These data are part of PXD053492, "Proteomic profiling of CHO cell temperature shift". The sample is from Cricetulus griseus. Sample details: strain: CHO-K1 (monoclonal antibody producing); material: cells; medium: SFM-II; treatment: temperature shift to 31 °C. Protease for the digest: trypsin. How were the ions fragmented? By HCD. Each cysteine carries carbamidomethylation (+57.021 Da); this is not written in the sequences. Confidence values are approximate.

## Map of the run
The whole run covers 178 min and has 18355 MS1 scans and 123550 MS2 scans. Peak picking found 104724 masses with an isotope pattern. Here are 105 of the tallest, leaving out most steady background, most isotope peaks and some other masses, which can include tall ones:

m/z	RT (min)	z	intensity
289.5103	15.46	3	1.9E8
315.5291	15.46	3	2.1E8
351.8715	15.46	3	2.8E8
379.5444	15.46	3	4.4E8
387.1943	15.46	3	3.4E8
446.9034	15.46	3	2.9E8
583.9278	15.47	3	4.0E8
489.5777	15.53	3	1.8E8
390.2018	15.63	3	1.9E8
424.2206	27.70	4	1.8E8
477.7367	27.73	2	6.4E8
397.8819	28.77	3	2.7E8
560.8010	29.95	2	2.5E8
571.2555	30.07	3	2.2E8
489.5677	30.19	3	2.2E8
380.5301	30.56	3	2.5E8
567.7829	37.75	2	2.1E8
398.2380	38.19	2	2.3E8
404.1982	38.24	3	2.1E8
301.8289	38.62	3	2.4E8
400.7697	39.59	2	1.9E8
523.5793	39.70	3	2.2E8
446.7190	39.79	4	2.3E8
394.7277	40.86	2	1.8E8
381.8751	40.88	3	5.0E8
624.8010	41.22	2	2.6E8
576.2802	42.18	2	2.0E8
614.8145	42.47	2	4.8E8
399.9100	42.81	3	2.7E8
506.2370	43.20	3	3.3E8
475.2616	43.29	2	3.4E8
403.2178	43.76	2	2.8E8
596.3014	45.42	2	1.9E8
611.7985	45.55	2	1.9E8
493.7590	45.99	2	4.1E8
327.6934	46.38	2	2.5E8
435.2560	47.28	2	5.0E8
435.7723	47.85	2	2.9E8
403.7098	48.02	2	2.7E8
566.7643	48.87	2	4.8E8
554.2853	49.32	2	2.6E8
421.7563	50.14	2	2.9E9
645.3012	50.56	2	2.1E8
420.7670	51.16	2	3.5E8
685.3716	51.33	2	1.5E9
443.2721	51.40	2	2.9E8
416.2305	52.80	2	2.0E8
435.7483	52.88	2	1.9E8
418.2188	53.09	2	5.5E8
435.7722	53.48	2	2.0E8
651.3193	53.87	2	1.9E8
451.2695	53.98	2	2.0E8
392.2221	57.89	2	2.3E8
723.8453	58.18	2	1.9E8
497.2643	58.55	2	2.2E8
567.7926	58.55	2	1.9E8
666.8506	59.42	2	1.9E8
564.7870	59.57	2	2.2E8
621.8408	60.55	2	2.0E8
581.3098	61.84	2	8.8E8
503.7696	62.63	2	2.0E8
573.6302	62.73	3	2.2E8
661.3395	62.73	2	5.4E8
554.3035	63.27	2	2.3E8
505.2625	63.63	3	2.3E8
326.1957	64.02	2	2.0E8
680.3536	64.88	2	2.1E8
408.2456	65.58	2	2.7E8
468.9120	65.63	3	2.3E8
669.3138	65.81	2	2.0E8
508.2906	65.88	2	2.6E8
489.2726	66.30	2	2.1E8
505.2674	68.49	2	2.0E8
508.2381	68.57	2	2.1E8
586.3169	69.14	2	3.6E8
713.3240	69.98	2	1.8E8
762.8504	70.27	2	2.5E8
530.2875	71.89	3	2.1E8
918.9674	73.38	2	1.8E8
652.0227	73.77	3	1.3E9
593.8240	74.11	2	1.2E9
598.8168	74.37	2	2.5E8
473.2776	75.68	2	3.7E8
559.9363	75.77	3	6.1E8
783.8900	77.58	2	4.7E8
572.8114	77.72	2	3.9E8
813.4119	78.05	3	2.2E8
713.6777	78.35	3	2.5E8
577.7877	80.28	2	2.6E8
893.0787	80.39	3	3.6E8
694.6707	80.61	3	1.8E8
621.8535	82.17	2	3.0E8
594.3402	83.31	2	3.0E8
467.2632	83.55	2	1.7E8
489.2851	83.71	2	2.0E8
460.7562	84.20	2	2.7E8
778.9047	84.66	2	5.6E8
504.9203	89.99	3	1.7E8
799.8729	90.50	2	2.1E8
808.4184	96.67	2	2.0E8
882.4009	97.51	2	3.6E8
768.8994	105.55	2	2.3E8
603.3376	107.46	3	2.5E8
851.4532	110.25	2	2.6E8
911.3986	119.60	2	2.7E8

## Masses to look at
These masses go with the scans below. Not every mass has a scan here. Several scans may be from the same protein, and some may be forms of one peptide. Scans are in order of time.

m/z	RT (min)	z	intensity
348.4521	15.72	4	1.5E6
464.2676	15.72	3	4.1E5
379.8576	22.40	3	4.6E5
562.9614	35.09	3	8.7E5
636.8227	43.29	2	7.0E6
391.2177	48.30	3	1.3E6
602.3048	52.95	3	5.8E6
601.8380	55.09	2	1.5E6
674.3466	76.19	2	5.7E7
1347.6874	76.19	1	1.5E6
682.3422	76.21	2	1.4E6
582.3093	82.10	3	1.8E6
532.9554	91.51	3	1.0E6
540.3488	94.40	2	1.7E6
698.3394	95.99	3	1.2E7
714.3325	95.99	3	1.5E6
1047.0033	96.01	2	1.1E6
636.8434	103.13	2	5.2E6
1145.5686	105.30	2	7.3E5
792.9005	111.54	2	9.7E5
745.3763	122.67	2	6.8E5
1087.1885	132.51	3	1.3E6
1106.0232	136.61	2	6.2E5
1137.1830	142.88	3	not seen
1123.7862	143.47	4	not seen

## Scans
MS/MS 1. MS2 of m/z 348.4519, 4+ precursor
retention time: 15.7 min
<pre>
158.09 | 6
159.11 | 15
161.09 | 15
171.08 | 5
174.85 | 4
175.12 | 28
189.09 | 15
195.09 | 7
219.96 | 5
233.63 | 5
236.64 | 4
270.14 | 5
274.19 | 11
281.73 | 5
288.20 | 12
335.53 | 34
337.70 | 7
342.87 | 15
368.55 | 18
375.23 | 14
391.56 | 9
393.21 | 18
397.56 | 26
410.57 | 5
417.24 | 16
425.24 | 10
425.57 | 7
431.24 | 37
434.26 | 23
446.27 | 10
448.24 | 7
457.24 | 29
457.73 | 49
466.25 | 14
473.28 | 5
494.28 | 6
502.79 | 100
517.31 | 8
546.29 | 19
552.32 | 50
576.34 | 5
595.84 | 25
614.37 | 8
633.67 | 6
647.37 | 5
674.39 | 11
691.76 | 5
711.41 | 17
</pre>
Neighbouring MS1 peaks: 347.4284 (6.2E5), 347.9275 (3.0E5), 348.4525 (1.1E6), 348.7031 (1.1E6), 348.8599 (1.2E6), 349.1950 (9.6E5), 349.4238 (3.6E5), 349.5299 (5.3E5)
Suggested sequence: VTSVHRPPAATVR
Posterior probability: 0.99
Matched peaks: 502.79 is y9^2, 552.32 is y10^2, 431.24 is y12^3, 335.53 is y9^3, 175.12 is y1, 397.56 is y11^3, 595.84 is y11^2, 434.26 is y8^2, 368.55 is y10^3, 711.41 is y7, 161.09 is internal TS-28, 189.09 is internal TS, 375.23 is y3, 274.19 is y2, 446.27 is y4, 517.31 is y5, 614.37 is y6, 494.28 is y9-17^2, 158.09 is y1-17, 270.14 is b3-18, 171.08 is internal TS-18

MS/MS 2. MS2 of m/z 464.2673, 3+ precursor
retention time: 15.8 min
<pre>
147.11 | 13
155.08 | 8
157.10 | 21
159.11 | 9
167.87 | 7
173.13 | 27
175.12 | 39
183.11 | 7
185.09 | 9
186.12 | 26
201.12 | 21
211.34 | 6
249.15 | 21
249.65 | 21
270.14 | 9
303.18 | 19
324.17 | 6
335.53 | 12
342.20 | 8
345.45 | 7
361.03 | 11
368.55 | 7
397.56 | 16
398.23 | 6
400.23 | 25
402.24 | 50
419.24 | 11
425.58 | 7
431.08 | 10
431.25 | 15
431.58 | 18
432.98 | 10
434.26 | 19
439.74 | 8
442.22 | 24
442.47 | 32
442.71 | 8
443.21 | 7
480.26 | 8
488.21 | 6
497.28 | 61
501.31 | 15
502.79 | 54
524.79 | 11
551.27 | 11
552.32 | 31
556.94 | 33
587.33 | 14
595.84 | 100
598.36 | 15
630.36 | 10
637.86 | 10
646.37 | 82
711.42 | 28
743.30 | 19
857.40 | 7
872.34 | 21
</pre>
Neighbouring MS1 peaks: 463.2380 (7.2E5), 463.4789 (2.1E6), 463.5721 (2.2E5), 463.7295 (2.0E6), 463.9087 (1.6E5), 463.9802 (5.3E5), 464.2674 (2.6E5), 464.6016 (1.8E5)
Same neutral mass as scan 1, at another charge and at about the same time. The peaks in common include that scan's y1, y7, y8^2, y9^2, y10^2, y11^2, y11^3 and y12^3.
Suggested sequence: VTSVHRPPAATVR
Posterior probability: 0.99
Matched peaks: 595.84 is y11^2, 646.37 is y12^2, 502.79 is y9^2, 175.12 is y1, 552.32 is y10^2, 711.42 is y7, 173.13 is a2, 201.12 is b2, 434.26 is y8^2, 431.58 is y12^3 13C, 397.56 is y11^3, 431.25 is y12^3, 587.33 is y11-17^2, 270.14 is b3-18, 183.11 is b2-18

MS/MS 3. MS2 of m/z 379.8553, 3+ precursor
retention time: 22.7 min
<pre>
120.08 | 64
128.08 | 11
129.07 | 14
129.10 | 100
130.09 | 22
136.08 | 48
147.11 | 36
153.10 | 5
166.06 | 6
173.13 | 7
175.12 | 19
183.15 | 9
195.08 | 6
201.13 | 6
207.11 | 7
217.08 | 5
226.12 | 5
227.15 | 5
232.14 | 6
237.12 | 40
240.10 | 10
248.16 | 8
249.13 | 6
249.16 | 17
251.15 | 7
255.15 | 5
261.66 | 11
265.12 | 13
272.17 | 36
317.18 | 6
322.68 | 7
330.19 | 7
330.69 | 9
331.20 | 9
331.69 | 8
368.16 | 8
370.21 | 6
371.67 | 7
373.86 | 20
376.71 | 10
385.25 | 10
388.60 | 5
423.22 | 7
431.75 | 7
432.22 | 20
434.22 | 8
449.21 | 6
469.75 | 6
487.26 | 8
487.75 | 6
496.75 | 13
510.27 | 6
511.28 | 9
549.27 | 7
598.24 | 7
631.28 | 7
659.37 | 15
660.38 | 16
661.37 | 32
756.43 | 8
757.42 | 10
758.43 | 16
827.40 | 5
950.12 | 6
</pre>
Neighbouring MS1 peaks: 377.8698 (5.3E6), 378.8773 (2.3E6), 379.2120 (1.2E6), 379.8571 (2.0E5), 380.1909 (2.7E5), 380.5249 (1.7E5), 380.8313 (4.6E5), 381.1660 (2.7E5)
Suggested sequence: QQETEHLPR
Posterior probability: 0.90
Matched peaks: 272.17 is y2, 373.86 is precursor-18^3, 432.22 is y7-18^2, 175.12 is y1, 496.75 is y8-17^2, 261.66 is y4^2, 376.71 is y6^2, 240.10 is b2-17, 385.25 is y3, 368.16 is b3-18, 598.24 is b5-18, 317.18 is y5-18^2, 255.15 is y2-17

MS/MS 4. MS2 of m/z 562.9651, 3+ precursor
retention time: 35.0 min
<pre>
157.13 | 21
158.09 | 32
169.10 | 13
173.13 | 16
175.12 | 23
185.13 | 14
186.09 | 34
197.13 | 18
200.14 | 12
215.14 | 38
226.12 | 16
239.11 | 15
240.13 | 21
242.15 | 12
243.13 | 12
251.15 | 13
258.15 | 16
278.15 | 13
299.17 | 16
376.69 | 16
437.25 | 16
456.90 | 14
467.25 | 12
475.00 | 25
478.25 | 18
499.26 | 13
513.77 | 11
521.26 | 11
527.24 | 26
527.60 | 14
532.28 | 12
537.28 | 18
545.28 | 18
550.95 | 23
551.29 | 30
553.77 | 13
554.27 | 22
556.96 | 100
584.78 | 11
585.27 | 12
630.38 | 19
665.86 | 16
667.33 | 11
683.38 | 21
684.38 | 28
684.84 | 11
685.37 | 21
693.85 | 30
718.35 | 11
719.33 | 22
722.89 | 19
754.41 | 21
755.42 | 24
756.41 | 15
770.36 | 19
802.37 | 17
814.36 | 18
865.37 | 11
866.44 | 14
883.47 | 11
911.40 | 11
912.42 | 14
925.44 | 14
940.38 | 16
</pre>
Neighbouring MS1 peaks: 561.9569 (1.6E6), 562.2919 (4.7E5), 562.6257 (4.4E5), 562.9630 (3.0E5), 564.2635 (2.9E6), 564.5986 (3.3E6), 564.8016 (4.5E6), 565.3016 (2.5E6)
Suggested sequence: ELNKEAEDKEILQK
Posterior probability: 0.90
Matched peaks: 556.96 is precursor-18^3, 215.14 is a2, 722.89 is y12^2, 630.38 is y5, 437.25 is y7^2, 258.15 is y2-17, 665.86 is y11^2, 243.13 is b2, 585.27 is b10-17^2, 911.40 is b8-18, 584.78 is b10-18^2, 667.33 is b6-18

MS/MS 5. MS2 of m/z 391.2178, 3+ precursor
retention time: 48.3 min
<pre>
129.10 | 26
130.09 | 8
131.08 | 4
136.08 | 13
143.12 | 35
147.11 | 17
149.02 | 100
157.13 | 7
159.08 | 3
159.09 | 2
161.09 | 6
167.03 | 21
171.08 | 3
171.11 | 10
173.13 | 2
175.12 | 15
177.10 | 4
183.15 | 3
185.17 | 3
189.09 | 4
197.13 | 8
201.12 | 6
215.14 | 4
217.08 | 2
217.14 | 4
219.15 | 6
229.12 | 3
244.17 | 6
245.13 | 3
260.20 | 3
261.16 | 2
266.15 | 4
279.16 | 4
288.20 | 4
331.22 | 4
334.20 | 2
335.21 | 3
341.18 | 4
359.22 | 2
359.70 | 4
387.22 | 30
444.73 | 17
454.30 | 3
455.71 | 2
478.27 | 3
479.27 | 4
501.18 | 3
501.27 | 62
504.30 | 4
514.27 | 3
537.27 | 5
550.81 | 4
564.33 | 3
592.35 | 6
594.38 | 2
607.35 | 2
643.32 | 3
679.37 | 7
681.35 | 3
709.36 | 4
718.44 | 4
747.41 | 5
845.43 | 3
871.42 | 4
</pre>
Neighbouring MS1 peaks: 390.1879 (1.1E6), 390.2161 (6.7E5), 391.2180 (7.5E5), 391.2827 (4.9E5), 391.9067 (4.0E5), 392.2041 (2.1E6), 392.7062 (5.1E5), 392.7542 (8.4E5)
Suggested sequence: AVLDLEAERR
Posterior probability: 0.99
Matched peaks: 501.27 is y8^2, 143.12 is a2, 387.22 is y6^2, 444.73 is y7^2, 175.12 is y1, 171.11 is b2, 266.15 is y4^2, 550.81 is y9^2, 331.22 is y2, 871.42 is y7-17, 514.27 is y4-17

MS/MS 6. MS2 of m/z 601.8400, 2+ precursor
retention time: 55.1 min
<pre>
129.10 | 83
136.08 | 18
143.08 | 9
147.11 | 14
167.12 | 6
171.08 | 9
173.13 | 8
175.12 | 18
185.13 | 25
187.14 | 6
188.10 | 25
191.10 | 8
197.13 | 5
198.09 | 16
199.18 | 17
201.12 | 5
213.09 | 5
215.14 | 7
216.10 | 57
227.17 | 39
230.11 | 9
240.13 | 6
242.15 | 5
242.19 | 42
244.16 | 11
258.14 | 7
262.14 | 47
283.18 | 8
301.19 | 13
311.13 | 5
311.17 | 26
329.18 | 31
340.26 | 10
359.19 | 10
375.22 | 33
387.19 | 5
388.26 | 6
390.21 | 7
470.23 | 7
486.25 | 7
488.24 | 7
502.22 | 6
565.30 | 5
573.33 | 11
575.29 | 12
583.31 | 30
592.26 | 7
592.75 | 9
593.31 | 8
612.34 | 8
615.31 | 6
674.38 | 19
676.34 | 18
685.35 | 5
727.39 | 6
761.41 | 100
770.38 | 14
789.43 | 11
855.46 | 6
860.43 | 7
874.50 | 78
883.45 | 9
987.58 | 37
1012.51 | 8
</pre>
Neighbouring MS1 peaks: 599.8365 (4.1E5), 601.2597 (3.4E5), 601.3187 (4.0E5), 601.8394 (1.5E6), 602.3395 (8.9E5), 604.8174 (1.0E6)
Suggested sequence: NTLISASQQLK
Posterior probability: 0.99
Matched peaks: 761.41 is y7, 129.10 is y1-18, 874.50 is y8, 216.10 is b2, 242.19 is y2-18, 227.17 is internal LI, 987.58 is y9, 329.18 is b3, 583.31 is b6-17, 311.17 is b3-18, 188.10 is a2, 674.38 is y6, 199.18 is internal LI-28, 198.09 is b2-18, 147.11 is y1, 301.19 is a3, 359.19 is internal ISAS, 173.13 is internal IS-28, 215.14 is internal TL, 388.26 is y3, 187.14 is internal TL-28, 242.15 is internal QL, 197.13 is internal TL-18, 201.12 is internal IS

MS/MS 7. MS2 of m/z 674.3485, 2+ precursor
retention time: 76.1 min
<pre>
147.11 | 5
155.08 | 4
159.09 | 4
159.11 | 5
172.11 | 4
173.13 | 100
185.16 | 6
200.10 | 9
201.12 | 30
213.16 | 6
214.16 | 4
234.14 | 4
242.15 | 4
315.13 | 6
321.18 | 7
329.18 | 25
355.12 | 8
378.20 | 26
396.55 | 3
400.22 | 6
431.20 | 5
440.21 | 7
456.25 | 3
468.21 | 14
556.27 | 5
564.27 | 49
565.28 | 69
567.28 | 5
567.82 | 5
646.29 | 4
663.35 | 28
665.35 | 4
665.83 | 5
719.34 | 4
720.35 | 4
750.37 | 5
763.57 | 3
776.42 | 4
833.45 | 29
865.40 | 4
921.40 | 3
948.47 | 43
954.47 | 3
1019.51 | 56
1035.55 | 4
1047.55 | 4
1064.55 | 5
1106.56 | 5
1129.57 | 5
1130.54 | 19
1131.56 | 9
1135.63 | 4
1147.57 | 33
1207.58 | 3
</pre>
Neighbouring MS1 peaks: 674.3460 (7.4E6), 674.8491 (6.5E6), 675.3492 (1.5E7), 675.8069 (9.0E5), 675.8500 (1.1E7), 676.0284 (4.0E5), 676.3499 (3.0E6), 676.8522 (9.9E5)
Suggested sequence: SIQADGLVWGSSK
Posterior probability: 0.99
Matched peaks: 173.13 is a2, 565.28 is y11-18^2, 1019.51 is y10, 564.27 is y5, 948.47 is y9, 1147.57 is y11, 201.12 is b2, 833.45 is y8, 663.35 is y6, 378.20 is y4, 329.18 is b3, 1130.54 is y11-17, 200.10 is internal QA, 321.18 is y3, 400.22 is b4, 185.16 is internal LV-28, 213.16 is internal LV, 315.13 is internal QAD, 1129.57 is y11-18, 665.83 is precursor-17^2, 147.11 is y1, 172.11 is internal QA-28, 242.15 is internal IQ, 214.16 is internal IQ-28, 776.42 is y7, 234.14 is y2, 665.35 is precursor-18^2, 159.09 is Imm-W

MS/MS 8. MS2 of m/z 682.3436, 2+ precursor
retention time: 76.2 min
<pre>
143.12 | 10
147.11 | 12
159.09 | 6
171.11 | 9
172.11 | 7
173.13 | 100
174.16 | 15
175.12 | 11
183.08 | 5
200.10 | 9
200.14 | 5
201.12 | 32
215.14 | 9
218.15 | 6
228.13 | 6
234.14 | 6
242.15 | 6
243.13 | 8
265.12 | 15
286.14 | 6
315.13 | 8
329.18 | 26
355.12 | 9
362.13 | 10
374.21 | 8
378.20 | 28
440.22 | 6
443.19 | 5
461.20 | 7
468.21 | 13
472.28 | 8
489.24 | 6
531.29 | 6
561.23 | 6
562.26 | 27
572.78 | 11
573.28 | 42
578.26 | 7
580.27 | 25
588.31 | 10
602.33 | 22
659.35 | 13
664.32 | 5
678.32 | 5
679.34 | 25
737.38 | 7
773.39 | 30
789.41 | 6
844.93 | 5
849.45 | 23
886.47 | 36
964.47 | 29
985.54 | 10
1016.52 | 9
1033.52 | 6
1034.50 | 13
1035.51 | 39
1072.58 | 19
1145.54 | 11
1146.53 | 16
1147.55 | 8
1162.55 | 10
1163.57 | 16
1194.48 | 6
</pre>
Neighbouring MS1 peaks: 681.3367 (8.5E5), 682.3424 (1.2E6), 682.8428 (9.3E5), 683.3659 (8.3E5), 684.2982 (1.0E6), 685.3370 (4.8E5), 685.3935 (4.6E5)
Compared with scan 7, this peptide measures about 15.99 Da heavier. Shared peaks include that scan's b2, b3, y1, y2 and y4. Moved by the same mass: scan 7's y5 to 580.27, y6 to 679.34, y8 to 849.45, y9 to 964.47, y10 to 1035.51.
Suggested sequence: SIQADGLVW[+15.9949]GSSK
Posterior probability: 0.90
Matched peaks: 173.13 is a2, 573.28 is y11-18^2, 1035.51 is y10, 201.12 is b2, 964.47 is y9, 378.20 is y4, 562.26 is y5-18, 329.18 is b3, 580.27 is y5, 679.34 is y6, 849.45 is y8, 1163.57 is y11, 1146.53 is y11-17, 147.11 is y1, 143.12 is internal GL-28, 200.10 is internal QA, 171.11 is internal GL, 315.13 is internal QAD, 172.11 is internal QA-28, 234.14 is y2, 286.14 is internal DGL, 242.15 is internal IQ, 159.09 is Imm-W

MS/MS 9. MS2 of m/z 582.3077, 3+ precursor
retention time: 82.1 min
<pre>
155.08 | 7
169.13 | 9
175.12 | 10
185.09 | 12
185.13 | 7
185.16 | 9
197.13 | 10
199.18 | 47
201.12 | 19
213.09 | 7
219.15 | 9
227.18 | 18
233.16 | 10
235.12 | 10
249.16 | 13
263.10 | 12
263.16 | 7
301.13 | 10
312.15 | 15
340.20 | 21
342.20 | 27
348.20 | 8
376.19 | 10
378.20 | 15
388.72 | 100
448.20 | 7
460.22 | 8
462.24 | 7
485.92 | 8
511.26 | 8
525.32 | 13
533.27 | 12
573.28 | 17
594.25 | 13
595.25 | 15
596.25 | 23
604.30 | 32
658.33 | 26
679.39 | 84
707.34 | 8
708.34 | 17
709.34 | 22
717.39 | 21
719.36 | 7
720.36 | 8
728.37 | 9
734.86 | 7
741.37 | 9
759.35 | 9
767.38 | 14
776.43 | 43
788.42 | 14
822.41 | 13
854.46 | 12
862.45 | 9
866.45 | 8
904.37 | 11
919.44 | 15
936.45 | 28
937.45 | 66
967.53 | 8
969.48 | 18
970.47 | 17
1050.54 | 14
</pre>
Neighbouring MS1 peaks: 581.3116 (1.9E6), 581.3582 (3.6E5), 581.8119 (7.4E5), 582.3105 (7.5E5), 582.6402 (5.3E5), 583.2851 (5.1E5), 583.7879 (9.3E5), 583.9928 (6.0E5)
Suggested sequence: LPHYFPVDPPGPVGPR
Posterior probability: 0.99
Matched peaks: 388.72 is y8^2, 679.39 is y7, 776.43 is y8, 658.33 is b5, 340.20 is y7^2, 969.48 is b8, 573.28 is b10-18^2, 312.15 is internal PVD, 378.20 is b6^2, 525.32 is y5, 854.46 is b7, 175.12 is y1, 741.37 is internal PHYFPV, 728.37 is b14-18^2, 348.20 is b3, 511.26 is b4, 263.16 is y5^2, 448.20 is internal HYF

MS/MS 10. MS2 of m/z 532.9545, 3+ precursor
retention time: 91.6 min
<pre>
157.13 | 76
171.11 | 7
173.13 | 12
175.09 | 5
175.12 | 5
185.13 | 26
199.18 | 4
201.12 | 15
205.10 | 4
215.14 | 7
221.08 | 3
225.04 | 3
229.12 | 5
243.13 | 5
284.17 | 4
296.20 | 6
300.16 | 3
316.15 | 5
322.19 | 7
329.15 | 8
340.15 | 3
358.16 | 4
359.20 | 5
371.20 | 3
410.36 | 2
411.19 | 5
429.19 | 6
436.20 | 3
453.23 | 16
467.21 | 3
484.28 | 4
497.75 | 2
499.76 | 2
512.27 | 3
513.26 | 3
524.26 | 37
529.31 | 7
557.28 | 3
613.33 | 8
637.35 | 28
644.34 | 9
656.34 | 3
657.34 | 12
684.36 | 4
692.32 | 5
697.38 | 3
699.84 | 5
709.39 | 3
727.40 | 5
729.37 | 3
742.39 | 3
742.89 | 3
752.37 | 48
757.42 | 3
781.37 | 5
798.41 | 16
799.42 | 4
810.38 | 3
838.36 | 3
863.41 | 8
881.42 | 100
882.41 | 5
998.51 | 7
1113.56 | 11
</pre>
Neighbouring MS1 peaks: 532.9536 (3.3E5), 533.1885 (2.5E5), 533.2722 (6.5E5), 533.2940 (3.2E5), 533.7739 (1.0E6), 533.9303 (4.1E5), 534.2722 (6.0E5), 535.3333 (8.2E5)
Suggested sequence: LGLSLDSLNAELSHK
Posterior probability: 0.90
Matched peaks: 798.41 is y7, 657.34 is y12^2, 1113.56 is y10, 613.33 is y5, 171.11 is b2, 998.51 is y9, 781.37 is y7-17, 684.36 is y6, 484.28 is y4, 284.17 is y2, 557.28 is y10^2, 742.39 is y14^2, 371.20 is y3, 499.76 is y9^2
Likely also present: LDKDAIAILDGIPSR/3 at m/z 532.97, with 175.12 is y1, 229.12 is b2, 359.20 is y3, 529.31 is y5, 644.34 is y6, 727.40 is b7

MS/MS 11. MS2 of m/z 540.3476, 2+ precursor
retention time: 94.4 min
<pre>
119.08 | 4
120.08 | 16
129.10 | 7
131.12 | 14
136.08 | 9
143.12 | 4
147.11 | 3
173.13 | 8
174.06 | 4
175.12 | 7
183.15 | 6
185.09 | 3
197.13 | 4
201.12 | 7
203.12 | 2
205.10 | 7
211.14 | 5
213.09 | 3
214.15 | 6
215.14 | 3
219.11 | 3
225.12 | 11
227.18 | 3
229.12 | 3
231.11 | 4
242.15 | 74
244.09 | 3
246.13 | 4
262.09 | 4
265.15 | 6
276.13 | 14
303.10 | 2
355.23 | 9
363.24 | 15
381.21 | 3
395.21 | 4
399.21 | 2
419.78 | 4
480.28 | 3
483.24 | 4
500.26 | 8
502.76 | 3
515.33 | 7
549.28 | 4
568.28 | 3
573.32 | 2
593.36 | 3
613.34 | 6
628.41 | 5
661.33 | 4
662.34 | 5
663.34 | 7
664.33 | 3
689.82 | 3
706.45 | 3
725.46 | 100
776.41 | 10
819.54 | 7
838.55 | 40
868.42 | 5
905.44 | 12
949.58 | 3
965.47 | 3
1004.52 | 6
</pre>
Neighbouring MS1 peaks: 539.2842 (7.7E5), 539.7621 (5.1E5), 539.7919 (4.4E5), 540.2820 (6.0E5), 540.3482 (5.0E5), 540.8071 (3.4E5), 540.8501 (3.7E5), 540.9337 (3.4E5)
Suggested sequence: IQLPIVQLR
Posterior probability: 0.99
Matched peaks: 725.46 is y6, 242.15 is b2, 838.55 is y7, 363.24 is y6^2, 225.12 is b2-17, 355.23 is b3, 515.33 is y4, 175.12 is y1, 214.15 is a2, 183.15 is internal LP-28, 211.14 is internal LP, 628.41 is y5, 419.78 is y7^2, 949.58 is y8-17
Likely also present: AGLNEMVEYITHSR/3 at m/z 540.60, with 399.21 is y3, 500.26 is y4, 613.34 is y5, 776.41 is y6, 905.44 is y7, 1004.52 is y8

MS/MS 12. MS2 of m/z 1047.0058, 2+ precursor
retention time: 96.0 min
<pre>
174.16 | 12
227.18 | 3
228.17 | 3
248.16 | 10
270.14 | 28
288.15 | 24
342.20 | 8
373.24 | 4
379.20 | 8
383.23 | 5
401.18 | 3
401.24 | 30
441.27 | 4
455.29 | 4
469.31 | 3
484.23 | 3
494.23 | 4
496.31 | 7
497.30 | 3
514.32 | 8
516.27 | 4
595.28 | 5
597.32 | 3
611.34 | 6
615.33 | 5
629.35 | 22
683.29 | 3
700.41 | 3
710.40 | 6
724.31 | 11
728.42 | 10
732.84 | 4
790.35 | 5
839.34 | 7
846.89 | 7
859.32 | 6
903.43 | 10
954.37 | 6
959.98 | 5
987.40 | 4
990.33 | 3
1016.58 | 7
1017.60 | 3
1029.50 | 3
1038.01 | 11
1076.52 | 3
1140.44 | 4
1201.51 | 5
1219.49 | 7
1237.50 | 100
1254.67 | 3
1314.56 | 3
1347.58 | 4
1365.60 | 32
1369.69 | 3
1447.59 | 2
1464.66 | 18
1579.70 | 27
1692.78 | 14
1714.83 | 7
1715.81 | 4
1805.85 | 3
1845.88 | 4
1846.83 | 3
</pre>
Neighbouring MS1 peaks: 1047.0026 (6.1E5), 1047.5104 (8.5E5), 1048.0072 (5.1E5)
Suggested sequence: SSILLDVKPWDDETDMTK
Posterior probability: 0.99
Matched peaks: 1237.50 is y10, 1365.60 is y11, 401.24 is b4, 270.14 is b3-18, 1579.70 is y13, 288.15 is b3, 629.35 is b6, 1464.66 is y12, 1692.78 is y14, 1038.01 is precursor-18^2, 724.31 is y6, 903.43 is y15^2, 728.42 is b7, 248.16 is y2, 342.20 is internal LLD, 514.32 is b5, 379.20 is y3, 1219.49 is y10-18, 839.34 is y7, 846.89 is y14^2, 1714.83 is b15, 496.31 is b5-18, 611.34 is b6-18, 954.37 is y8, 710.40 is b7-18, 595.28 is y5, 383.23 is b4-18, 790.35 is y13^2, 959.98 is y16^2, 494.23 is y4, 1347.58 is y11-18, 1845.88 is b16, 441.27 is internal LLDV, 373.24 is a4, 455.29 is internal ILLD, 1140.44 is y9, 732.84 is y12^2, 1805.85 is y15, 1369.69 is b12, 228.17 is internal VK, 227.18 is internal IL, 683.29 is y11^2, 1254.67 is b11

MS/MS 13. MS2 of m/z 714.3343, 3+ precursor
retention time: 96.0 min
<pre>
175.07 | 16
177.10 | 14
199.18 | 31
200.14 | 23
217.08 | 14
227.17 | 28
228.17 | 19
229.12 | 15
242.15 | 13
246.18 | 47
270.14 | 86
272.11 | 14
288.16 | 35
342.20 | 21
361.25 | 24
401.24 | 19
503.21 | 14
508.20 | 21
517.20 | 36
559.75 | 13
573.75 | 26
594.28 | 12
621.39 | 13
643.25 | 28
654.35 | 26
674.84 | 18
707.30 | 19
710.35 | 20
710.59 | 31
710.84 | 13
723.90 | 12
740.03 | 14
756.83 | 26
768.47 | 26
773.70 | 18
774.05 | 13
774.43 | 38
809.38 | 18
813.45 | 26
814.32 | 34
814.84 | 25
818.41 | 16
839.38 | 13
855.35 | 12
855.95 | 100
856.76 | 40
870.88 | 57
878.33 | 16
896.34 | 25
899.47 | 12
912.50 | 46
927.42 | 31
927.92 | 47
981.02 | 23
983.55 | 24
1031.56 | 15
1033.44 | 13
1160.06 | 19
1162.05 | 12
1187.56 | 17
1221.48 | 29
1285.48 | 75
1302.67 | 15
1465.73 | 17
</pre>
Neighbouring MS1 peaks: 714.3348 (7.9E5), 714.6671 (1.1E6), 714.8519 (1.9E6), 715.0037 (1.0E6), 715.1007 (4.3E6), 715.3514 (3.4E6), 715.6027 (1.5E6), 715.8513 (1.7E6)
Suggested sequence: SSILLDVKPW[+31.9898]DDETDM[+15.9949]TK
Posterior probability: 0.40
Alternatives: something unlisted [0.60]
Matched peaks: 270.14 is b3-18, 1285.48 is y10, 870.88 is y14^2, 927.92 is y15^2 13C, 288.16 is b3, 927.42 is y15^2, 643.25 is y10^2, 756.83 is y12^2, 342.20 is internal LLD, 707.30 is y11^2, 401.24 is b4, 175.07 is b2, 855.35 is y7

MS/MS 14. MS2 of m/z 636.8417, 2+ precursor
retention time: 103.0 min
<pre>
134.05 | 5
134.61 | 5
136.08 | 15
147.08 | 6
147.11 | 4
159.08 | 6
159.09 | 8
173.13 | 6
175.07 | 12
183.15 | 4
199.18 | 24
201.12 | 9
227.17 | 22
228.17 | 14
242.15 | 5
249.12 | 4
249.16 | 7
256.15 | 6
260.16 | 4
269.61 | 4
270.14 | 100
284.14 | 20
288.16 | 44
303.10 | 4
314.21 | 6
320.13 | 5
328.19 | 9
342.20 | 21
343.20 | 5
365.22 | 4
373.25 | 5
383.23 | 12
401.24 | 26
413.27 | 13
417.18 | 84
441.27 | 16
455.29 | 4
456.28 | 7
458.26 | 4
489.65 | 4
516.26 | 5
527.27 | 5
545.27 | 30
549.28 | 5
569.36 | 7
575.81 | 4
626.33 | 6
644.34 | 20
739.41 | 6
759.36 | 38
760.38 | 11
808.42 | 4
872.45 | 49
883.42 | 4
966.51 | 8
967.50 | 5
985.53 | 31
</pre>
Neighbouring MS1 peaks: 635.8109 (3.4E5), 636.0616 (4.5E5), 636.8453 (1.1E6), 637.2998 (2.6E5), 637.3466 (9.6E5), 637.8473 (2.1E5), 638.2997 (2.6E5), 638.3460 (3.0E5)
Against scan 12, the neutral mass is about 820.33 Da lighter. Shared peaks include scan 12's b3 and b4. Moved by the same mass: scan 12's y8 to 134.05 (y1 here), y10 to 417.18 (y3 here), y11 to 545.27 (y4 here), y12 to 644.34 (y5 here), y13 to 759.36 (y6 here).
Suggested sequence: SSILLDVKPWD
Posterior probability: 0.99
Matched peaks: 270.14 is b3-18, 417.18 is y3, 872.45 is y7, 288.16 is b3, 759.36 is y6, 985.53 is y8, 545.27 is y4, 401.24 is b4, 199.18 is internal IL-28, 227.17 is internal IL, 342.20 is internal LLD, 644.34 is y5, 284.14 is internal PW, 441.27 is internal LLDV, 228.17 is internal VK, 175.07 is b2, 383.23 is b4-18, 328.19 is internal LDV, 201.12 is internal SI, 159.09 is Imm-W, 456.28 is internal LDVK, 256.15 is internal PW-28, 173.13 is internal SI-28, 147.08 is a2, 626.33 is y5-18, 314.21 is internal SIL, 373.25 is a4, 527.27 is y4-18, 320.13 is y2, 134.05 is y1, 343.20 is internal DVK, 455.29 is internal ILLD, 260.16 is a3

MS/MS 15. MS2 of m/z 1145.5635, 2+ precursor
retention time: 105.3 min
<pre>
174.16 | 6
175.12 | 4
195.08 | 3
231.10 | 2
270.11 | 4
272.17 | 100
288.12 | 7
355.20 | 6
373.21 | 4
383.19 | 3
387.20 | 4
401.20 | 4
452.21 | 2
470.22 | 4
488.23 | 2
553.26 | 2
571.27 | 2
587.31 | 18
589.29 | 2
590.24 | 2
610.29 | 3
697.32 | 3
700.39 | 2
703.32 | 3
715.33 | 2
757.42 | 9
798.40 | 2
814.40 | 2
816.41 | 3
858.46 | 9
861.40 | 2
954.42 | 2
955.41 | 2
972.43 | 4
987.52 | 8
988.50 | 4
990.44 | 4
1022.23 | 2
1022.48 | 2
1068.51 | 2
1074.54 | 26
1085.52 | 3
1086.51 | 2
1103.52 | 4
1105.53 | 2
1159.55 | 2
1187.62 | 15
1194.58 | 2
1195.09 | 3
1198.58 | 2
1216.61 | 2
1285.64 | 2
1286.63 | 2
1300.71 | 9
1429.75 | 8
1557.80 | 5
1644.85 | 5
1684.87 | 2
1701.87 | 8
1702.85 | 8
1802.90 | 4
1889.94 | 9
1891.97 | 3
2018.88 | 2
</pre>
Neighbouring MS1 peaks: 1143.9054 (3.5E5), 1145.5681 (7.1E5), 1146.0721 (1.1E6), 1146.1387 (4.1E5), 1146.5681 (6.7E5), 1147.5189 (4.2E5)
Suggested sequence: ETGISTGSQELLSETGISLDPR
Posterior probability: 0.90
Matched peaks: 272.17 is y2, 1074.54 is y10, 587.31 is y5, 1187.62 is y11, 1889.94 is y18, 858.46 is y8, 757.42 is y7, 1300.71 is y12, 1429.75 is y13, 1701.87 is y16, 987.52 is y9, 288.12 is b3, 1557.80 is y14, 1644.85 is y15, 387.20 is y3, 972.43 is b10-18, 373.21 is a4, 1802.90 is y17, 470.22 is b5-18, 270.11 is b3-18, 175.12 is y1, 1103.52 is b11, 401.20 is b4, 990.44 is b10, 1085.52 is b11-18, 383.19 is b4-18, 1216.61 is b12, 861.40 is b9, 700.39 is y6, 589.29 is b6, 1684.87 is y16-17, 1198.58 is b12-18, 1286.63 is b13-17, 571.27 is b6-18, 715.33 is b8-18, 1086.51 is b11-17, 1285.64 is b13-18, 488.23 is b5, 231.10 is b2, 814.40 is y15-17^2

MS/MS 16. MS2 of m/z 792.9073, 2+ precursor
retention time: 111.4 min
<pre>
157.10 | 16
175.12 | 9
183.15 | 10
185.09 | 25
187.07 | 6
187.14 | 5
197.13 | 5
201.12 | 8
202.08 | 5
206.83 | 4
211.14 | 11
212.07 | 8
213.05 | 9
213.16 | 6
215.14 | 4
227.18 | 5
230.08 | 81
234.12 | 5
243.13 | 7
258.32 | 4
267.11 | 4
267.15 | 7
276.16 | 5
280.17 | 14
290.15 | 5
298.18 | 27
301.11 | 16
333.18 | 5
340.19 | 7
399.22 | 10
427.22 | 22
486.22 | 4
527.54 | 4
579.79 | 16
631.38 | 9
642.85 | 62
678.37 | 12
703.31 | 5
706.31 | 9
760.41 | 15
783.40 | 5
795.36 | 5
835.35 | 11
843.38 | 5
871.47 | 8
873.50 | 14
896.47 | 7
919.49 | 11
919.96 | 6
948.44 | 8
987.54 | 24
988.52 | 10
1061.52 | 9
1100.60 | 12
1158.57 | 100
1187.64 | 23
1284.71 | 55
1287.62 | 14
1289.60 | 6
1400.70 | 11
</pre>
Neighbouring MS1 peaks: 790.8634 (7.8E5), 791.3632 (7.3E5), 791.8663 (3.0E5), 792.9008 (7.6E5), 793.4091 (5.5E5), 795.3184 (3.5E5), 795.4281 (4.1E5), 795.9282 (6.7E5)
Suggested sequence: DNAPSLNIEELIEK
Posterior probability: 0.99
Matched peaks: 230.08 is b2, 642.85 is y11^2, 1284.71 is y11, 298.18 is internal PSL, 185.09 is internal PS, 987.54 is y8, 1187.64 is y10, 157.10 is internal PS-28, 301.11 is b3, 760.41 is y6, 280.17 is internal PSL-18, 873.50 is y7, 1100.60 is y9, 678.37 is y12^2, 631.38 is y5, 213.05 is b2-17, 201.12 is internal SL, 212.07 is b2-18, 243.13 is internal IE, 276.16 is y2, 227.18 is internal LI, 202.08 is a2, 215.14 is internal IE-28

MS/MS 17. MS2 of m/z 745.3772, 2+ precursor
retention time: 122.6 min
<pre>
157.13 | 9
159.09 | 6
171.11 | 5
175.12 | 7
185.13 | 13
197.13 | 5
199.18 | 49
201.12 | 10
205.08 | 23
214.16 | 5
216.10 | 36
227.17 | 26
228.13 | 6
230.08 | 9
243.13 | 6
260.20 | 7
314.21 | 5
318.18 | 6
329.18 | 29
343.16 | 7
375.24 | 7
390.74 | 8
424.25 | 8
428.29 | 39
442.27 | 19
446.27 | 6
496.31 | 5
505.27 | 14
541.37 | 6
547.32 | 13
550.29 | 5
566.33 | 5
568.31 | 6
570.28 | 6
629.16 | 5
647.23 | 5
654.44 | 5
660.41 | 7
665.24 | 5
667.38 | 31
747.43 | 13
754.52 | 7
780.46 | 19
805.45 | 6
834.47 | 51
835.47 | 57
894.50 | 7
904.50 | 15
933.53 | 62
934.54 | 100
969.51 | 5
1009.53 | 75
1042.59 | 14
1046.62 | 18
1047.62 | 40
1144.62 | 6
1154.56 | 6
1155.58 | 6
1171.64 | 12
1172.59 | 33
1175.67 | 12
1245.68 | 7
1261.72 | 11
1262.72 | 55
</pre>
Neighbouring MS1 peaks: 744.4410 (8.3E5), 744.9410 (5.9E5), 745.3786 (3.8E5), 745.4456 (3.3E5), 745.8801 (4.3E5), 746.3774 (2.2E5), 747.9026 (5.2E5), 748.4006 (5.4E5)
Suggested sequence: TPAGLQVLNDYLAD
Posterior probability: 0.99
Matched peaks: 1009.53 is b10, 1172.59 is b11, 667.38 is b7, 205.08 is y2, 780.46 is b8, 894.50 is b9, 568.31 is b6, 1155.58 is b11-17, 550.29 is b6-18, 171.11 is a2

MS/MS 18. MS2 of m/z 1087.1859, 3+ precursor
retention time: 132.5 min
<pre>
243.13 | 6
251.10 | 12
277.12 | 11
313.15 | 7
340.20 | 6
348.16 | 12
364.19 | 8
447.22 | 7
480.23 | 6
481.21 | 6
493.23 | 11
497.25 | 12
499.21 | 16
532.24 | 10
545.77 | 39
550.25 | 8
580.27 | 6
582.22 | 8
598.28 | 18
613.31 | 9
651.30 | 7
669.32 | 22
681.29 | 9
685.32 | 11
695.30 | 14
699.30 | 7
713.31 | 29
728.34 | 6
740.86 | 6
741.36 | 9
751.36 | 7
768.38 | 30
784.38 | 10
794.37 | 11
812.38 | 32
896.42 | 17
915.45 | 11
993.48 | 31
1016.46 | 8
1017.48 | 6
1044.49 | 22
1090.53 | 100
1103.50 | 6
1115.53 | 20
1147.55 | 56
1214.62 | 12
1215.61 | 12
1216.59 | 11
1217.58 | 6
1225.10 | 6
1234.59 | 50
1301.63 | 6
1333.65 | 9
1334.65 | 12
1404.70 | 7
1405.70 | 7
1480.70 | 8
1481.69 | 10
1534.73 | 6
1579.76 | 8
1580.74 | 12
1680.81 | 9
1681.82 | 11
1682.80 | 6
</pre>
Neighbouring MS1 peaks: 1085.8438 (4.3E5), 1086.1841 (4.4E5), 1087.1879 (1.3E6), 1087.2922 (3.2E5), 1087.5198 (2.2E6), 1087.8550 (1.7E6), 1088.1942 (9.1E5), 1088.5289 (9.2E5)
Suggested sequence: SYIEGYVPSQADVAVFEAVSGPPPADLCHAL
Posterior probability: 0.99
Matched peaks: 1090.53 is y10, 1147.55 is y11, 1234.59 is y12, 545.77 is y10^2, 812.38 is b7, 993.48 is y9, 713.31 is b6, 598.28 is internal PSQADV, 896.42 is y8, 499.21 is internal PSQAD, 695.30 is b6-18, 251.10 is b2, 497.25 is y9^2, 1334.65 is y13 13C, 348.16 is internal FEA, 794.37 is b7-18, 685.32 is a6, 1681.82 is y16 13C, 277.12 is internal FE, 1216.59 is y12-18, 493.23 is b4, 532.24 is b5-18, 613.31 is y5, 1333.65 is y13, 1680.81 is y16, 1579.76 is b15, 1480.70 is b14, 364.19 is b3, 550.25 is b5, 313.15 is internal PSQ, 1405.70 is y14 13C, 1404.70 is y14, 447.22 is internal YVPS, 340.20 is y3, 728.34 is y6, 243.13 is internal IE

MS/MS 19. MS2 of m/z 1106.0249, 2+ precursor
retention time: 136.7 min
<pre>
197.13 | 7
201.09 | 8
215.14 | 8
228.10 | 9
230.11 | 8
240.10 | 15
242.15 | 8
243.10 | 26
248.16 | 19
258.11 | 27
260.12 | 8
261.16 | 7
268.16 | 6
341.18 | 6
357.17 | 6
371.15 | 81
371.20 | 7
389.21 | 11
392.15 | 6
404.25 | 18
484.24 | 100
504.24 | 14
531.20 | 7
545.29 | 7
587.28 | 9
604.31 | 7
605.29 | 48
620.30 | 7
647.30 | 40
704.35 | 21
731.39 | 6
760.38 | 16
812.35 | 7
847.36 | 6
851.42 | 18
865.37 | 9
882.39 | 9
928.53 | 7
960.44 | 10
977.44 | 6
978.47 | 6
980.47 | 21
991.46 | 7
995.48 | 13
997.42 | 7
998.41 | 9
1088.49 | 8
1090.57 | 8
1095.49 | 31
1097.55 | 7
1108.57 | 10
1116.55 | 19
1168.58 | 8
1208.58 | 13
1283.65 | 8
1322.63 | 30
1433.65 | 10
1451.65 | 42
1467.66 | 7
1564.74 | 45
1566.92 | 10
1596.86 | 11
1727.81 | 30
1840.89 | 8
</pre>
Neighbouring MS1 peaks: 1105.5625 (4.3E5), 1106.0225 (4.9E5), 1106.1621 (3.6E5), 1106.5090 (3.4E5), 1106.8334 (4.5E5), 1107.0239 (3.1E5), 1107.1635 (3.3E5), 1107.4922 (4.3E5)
Suggested sequence: [+42.0106]-AEQLYLENIDEFVTDQNK
Posterior probability: 0.99
Matched peaks: 484.24 is b4, 371.15 is b3, 605.29 is y5, 1564.74 is y13, 1451.65 is y12, 647.30 is b5, 1095.49 is y9, 1322.63 is y11, 1727.81 is y14, 258.11 is internal EQ, 243.10 is b2, 980.47 is y8, 704.35 is y6, 1116.55 is b9, 851.42 is y7, 760.38 is b6, 240.10 is internal EQ-18, 504.24 is y4, 1208.58 is y10, 389.21 is y3, 1433.65 is y12-18, 587.28 is y5-18, 1840.89 is y15, 242.15 is internal QL, 230.11 is internal EQ-28, 261.16 is y2, 371.20 is y3-18, 357.17 is internal LEN

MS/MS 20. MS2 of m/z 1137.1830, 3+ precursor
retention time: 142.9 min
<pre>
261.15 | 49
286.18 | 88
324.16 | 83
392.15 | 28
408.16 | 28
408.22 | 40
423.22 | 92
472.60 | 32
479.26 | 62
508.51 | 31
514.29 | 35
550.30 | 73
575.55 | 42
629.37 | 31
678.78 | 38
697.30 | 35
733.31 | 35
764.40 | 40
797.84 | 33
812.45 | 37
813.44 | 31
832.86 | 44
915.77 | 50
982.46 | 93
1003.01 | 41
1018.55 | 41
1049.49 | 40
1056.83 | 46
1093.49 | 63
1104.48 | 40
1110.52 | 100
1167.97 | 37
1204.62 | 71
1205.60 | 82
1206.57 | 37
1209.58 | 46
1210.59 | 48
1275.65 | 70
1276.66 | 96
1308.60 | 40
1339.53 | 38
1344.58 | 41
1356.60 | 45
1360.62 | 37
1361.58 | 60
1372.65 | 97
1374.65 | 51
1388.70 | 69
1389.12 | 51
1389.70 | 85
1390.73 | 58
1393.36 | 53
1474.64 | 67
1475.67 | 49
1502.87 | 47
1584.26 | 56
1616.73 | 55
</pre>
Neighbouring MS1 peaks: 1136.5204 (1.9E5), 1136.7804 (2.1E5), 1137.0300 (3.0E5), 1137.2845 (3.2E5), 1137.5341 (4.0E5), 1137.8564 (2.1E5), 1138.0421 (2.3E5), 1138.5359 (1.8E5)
Suggested sequence: DDKVGTDMLEEQITAFEDYVQSMDVAAFNK
Posterior probability: 0.90
Matched peaks: 1110.52 is y10, 1372.65 is y12, 982.46 is y9, 286.18 is internal ITA, 550.30 is y5, 1093.49 is y10-17, 479.26 is y4, 1361.58 is b12, 1616.73 is y14, 1389.12 is y24-17^2, 261.15 is y2, 1210.59 is y11 13C, 1209.58 is y11, 1344.58 is b12-17, 408.22 is y3, 1104.48 is b10, 764.40 is y7, 392.15 is internal FED

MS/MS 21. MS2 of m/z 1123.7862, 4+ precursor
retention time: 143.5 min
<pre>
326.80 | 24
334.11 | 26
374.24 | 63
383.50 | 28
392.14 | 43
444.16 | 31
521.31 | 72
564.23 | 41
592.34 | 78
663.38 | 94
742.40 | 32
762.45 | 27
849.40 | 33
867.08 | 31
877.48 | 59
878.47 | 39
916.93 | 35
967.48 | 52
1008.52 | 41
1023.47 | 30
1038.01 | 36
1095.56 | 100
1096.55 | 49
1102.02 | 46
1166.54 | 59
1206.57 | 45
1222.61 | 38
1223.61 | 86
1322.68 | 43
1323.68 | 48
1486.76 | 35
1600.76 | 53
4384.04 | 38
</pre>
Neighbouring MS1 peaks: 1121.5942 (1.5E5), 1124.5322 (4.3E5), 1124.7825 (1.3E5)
Suggested sequence: LQIQCVVEDDKVGTDMLEEQITAFEDYVQSMDVAAFNKI
Posterior probability: 0.90
Matched peaks: 1095.56 is y10, 663.38 is y6, 1223.61 is y11, 592.34 is y5, 521.31 is y4, 374.24 is y3, 877.48 is y8, 1600.76 is y14, 1323.68 is y12 13C, 1102.02 is b19^2, 1206.57 is y11-17, 1322.68 is y12, 392.14 is internal FED, 1008.52 is y9, 1222.61 is b21^2, 742.40 is b6, 762.45 is y7, 334.11 is internal SMD

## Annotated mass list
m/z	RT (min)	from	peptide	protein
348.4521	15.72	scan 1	VTSVHRPPAATVR	DNA polymerase delta subunit 3 (A0A061IHA4)
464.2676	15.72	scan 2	VTSVHRPPAATVR	DNA polymerase delta subunit 3 (A0A061IHA4)
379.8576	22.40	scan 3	QQETEHLPR	Myosin-15-like protein (A0A061I5I0)
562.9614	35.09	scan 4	ELNKEAEDKEILQK	Cenpe
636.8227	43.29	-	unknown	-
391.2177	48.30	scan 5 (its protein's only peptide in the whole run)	AVLDLEAERR	Ceruloplasmin (G3I0U6) (rests on one peptide)
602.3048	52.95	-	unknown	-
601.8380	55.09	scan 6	NTLISASQQLK	Inhibitor of nuclear factor kappa-B kinase subunit alpha (A0A061IAM0)
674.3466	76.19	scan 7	SIQADGLVWGSSK	Eef1b2
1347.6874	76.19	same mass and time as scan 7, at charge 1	SIQADGLVWGSSK	Eef1b2
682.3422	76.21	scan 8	SIQADGLVW[+15.9949]GSSK	Eef1b2
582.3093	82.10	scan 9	LPHYFPVDPPGPVGPR	Macrod1
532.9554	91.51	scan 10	LGLSLDSLNAELSHK	Cenpe
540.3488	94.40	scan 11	IQLPIVQLR	Inhibitor of nuclear factor kappa-B kinase subunit alpha (A0A061IAM0)
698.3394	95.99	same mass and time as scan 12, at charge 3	SSILLDVKPWDDETDMTK	Eef1b2
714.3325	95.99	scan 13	SSILLDVKPW[+31.9898]DDETDM[+15.9949]TK (only a guess)	Eef1b2, if the peptide is right
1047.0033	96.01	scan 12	SSILLDVKPWDDETDMTK	Eef1b2
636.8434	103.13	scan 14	SSILLDVKPWD	Eef1b2
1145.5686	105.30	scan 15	ETGISTGSQELLSETGISLDPR	Inhibitor of nuclear factor kappa-B kinase subunit alpha (A0A061IAM0)
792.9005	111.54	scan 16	DNAPSLNIEELIEK	Myosin-15-like protein (A0A061I5I0)
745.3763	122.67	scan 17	TPAGLQVLNDYLAD	Eef1b2
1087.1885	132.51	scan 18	SYIEGYVPSQADVAVFEAVSGPPPADLCHAL	Eef1b2
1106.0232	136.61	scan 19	[+42.0106]-AEQLYLENIDEFVTDQNK	DNA polymerase delta subunit 3 (A0A061IHA4)
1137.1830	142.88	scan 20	DDKVGTDMLEEQITAFEDYVQSMDVAAFNK	Eef1b2
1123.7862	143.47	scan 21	LQIQCVVEDDKVGTDMLEEQITAFEDYVQSMDVAAFNKI	Eef1b2

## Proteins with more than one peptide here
- Scans 1, 2 and 19: 2 peptides of DNA polymerase delta subunit 3 (H671_3g8896, A0A061IHA4). These scans cover residues 2-19 and 454-466 of its 499 residues.
- Scans 3 and 16: 2 peptides of Myosin-15-like protein (H671_4g11865, A0A061I5I0). These scans cover residues 587-595 and 620-633 of its 2890 residues.
- Scans 4 and 10: 2 peptides of Centromere-associated protein E (Cenpe, A0A9J7FAF1). These scans cover residues 733-746 and 862-876 of its 2571 residues.
- Scans 6, 11 and 15: 3 peptides of Inhibitor of nuclear factor kappa-B kinase subunit alpha (H671_3g8863, A0A061IAM0). These scans cover residues 288-309, 360-368 and 411-421 of its 888 residues.
- Scans 7, 8, 12, 14, 17, 18, 20 and 21: 7 peptides of Elongation factor 1-beta (Eef1b2, A0A3L7IBK4). These scans cover residues 8-21, 23-53, 140-157, 164-176 and 187-225 of its 225 residues. Scan 13 may belong here too.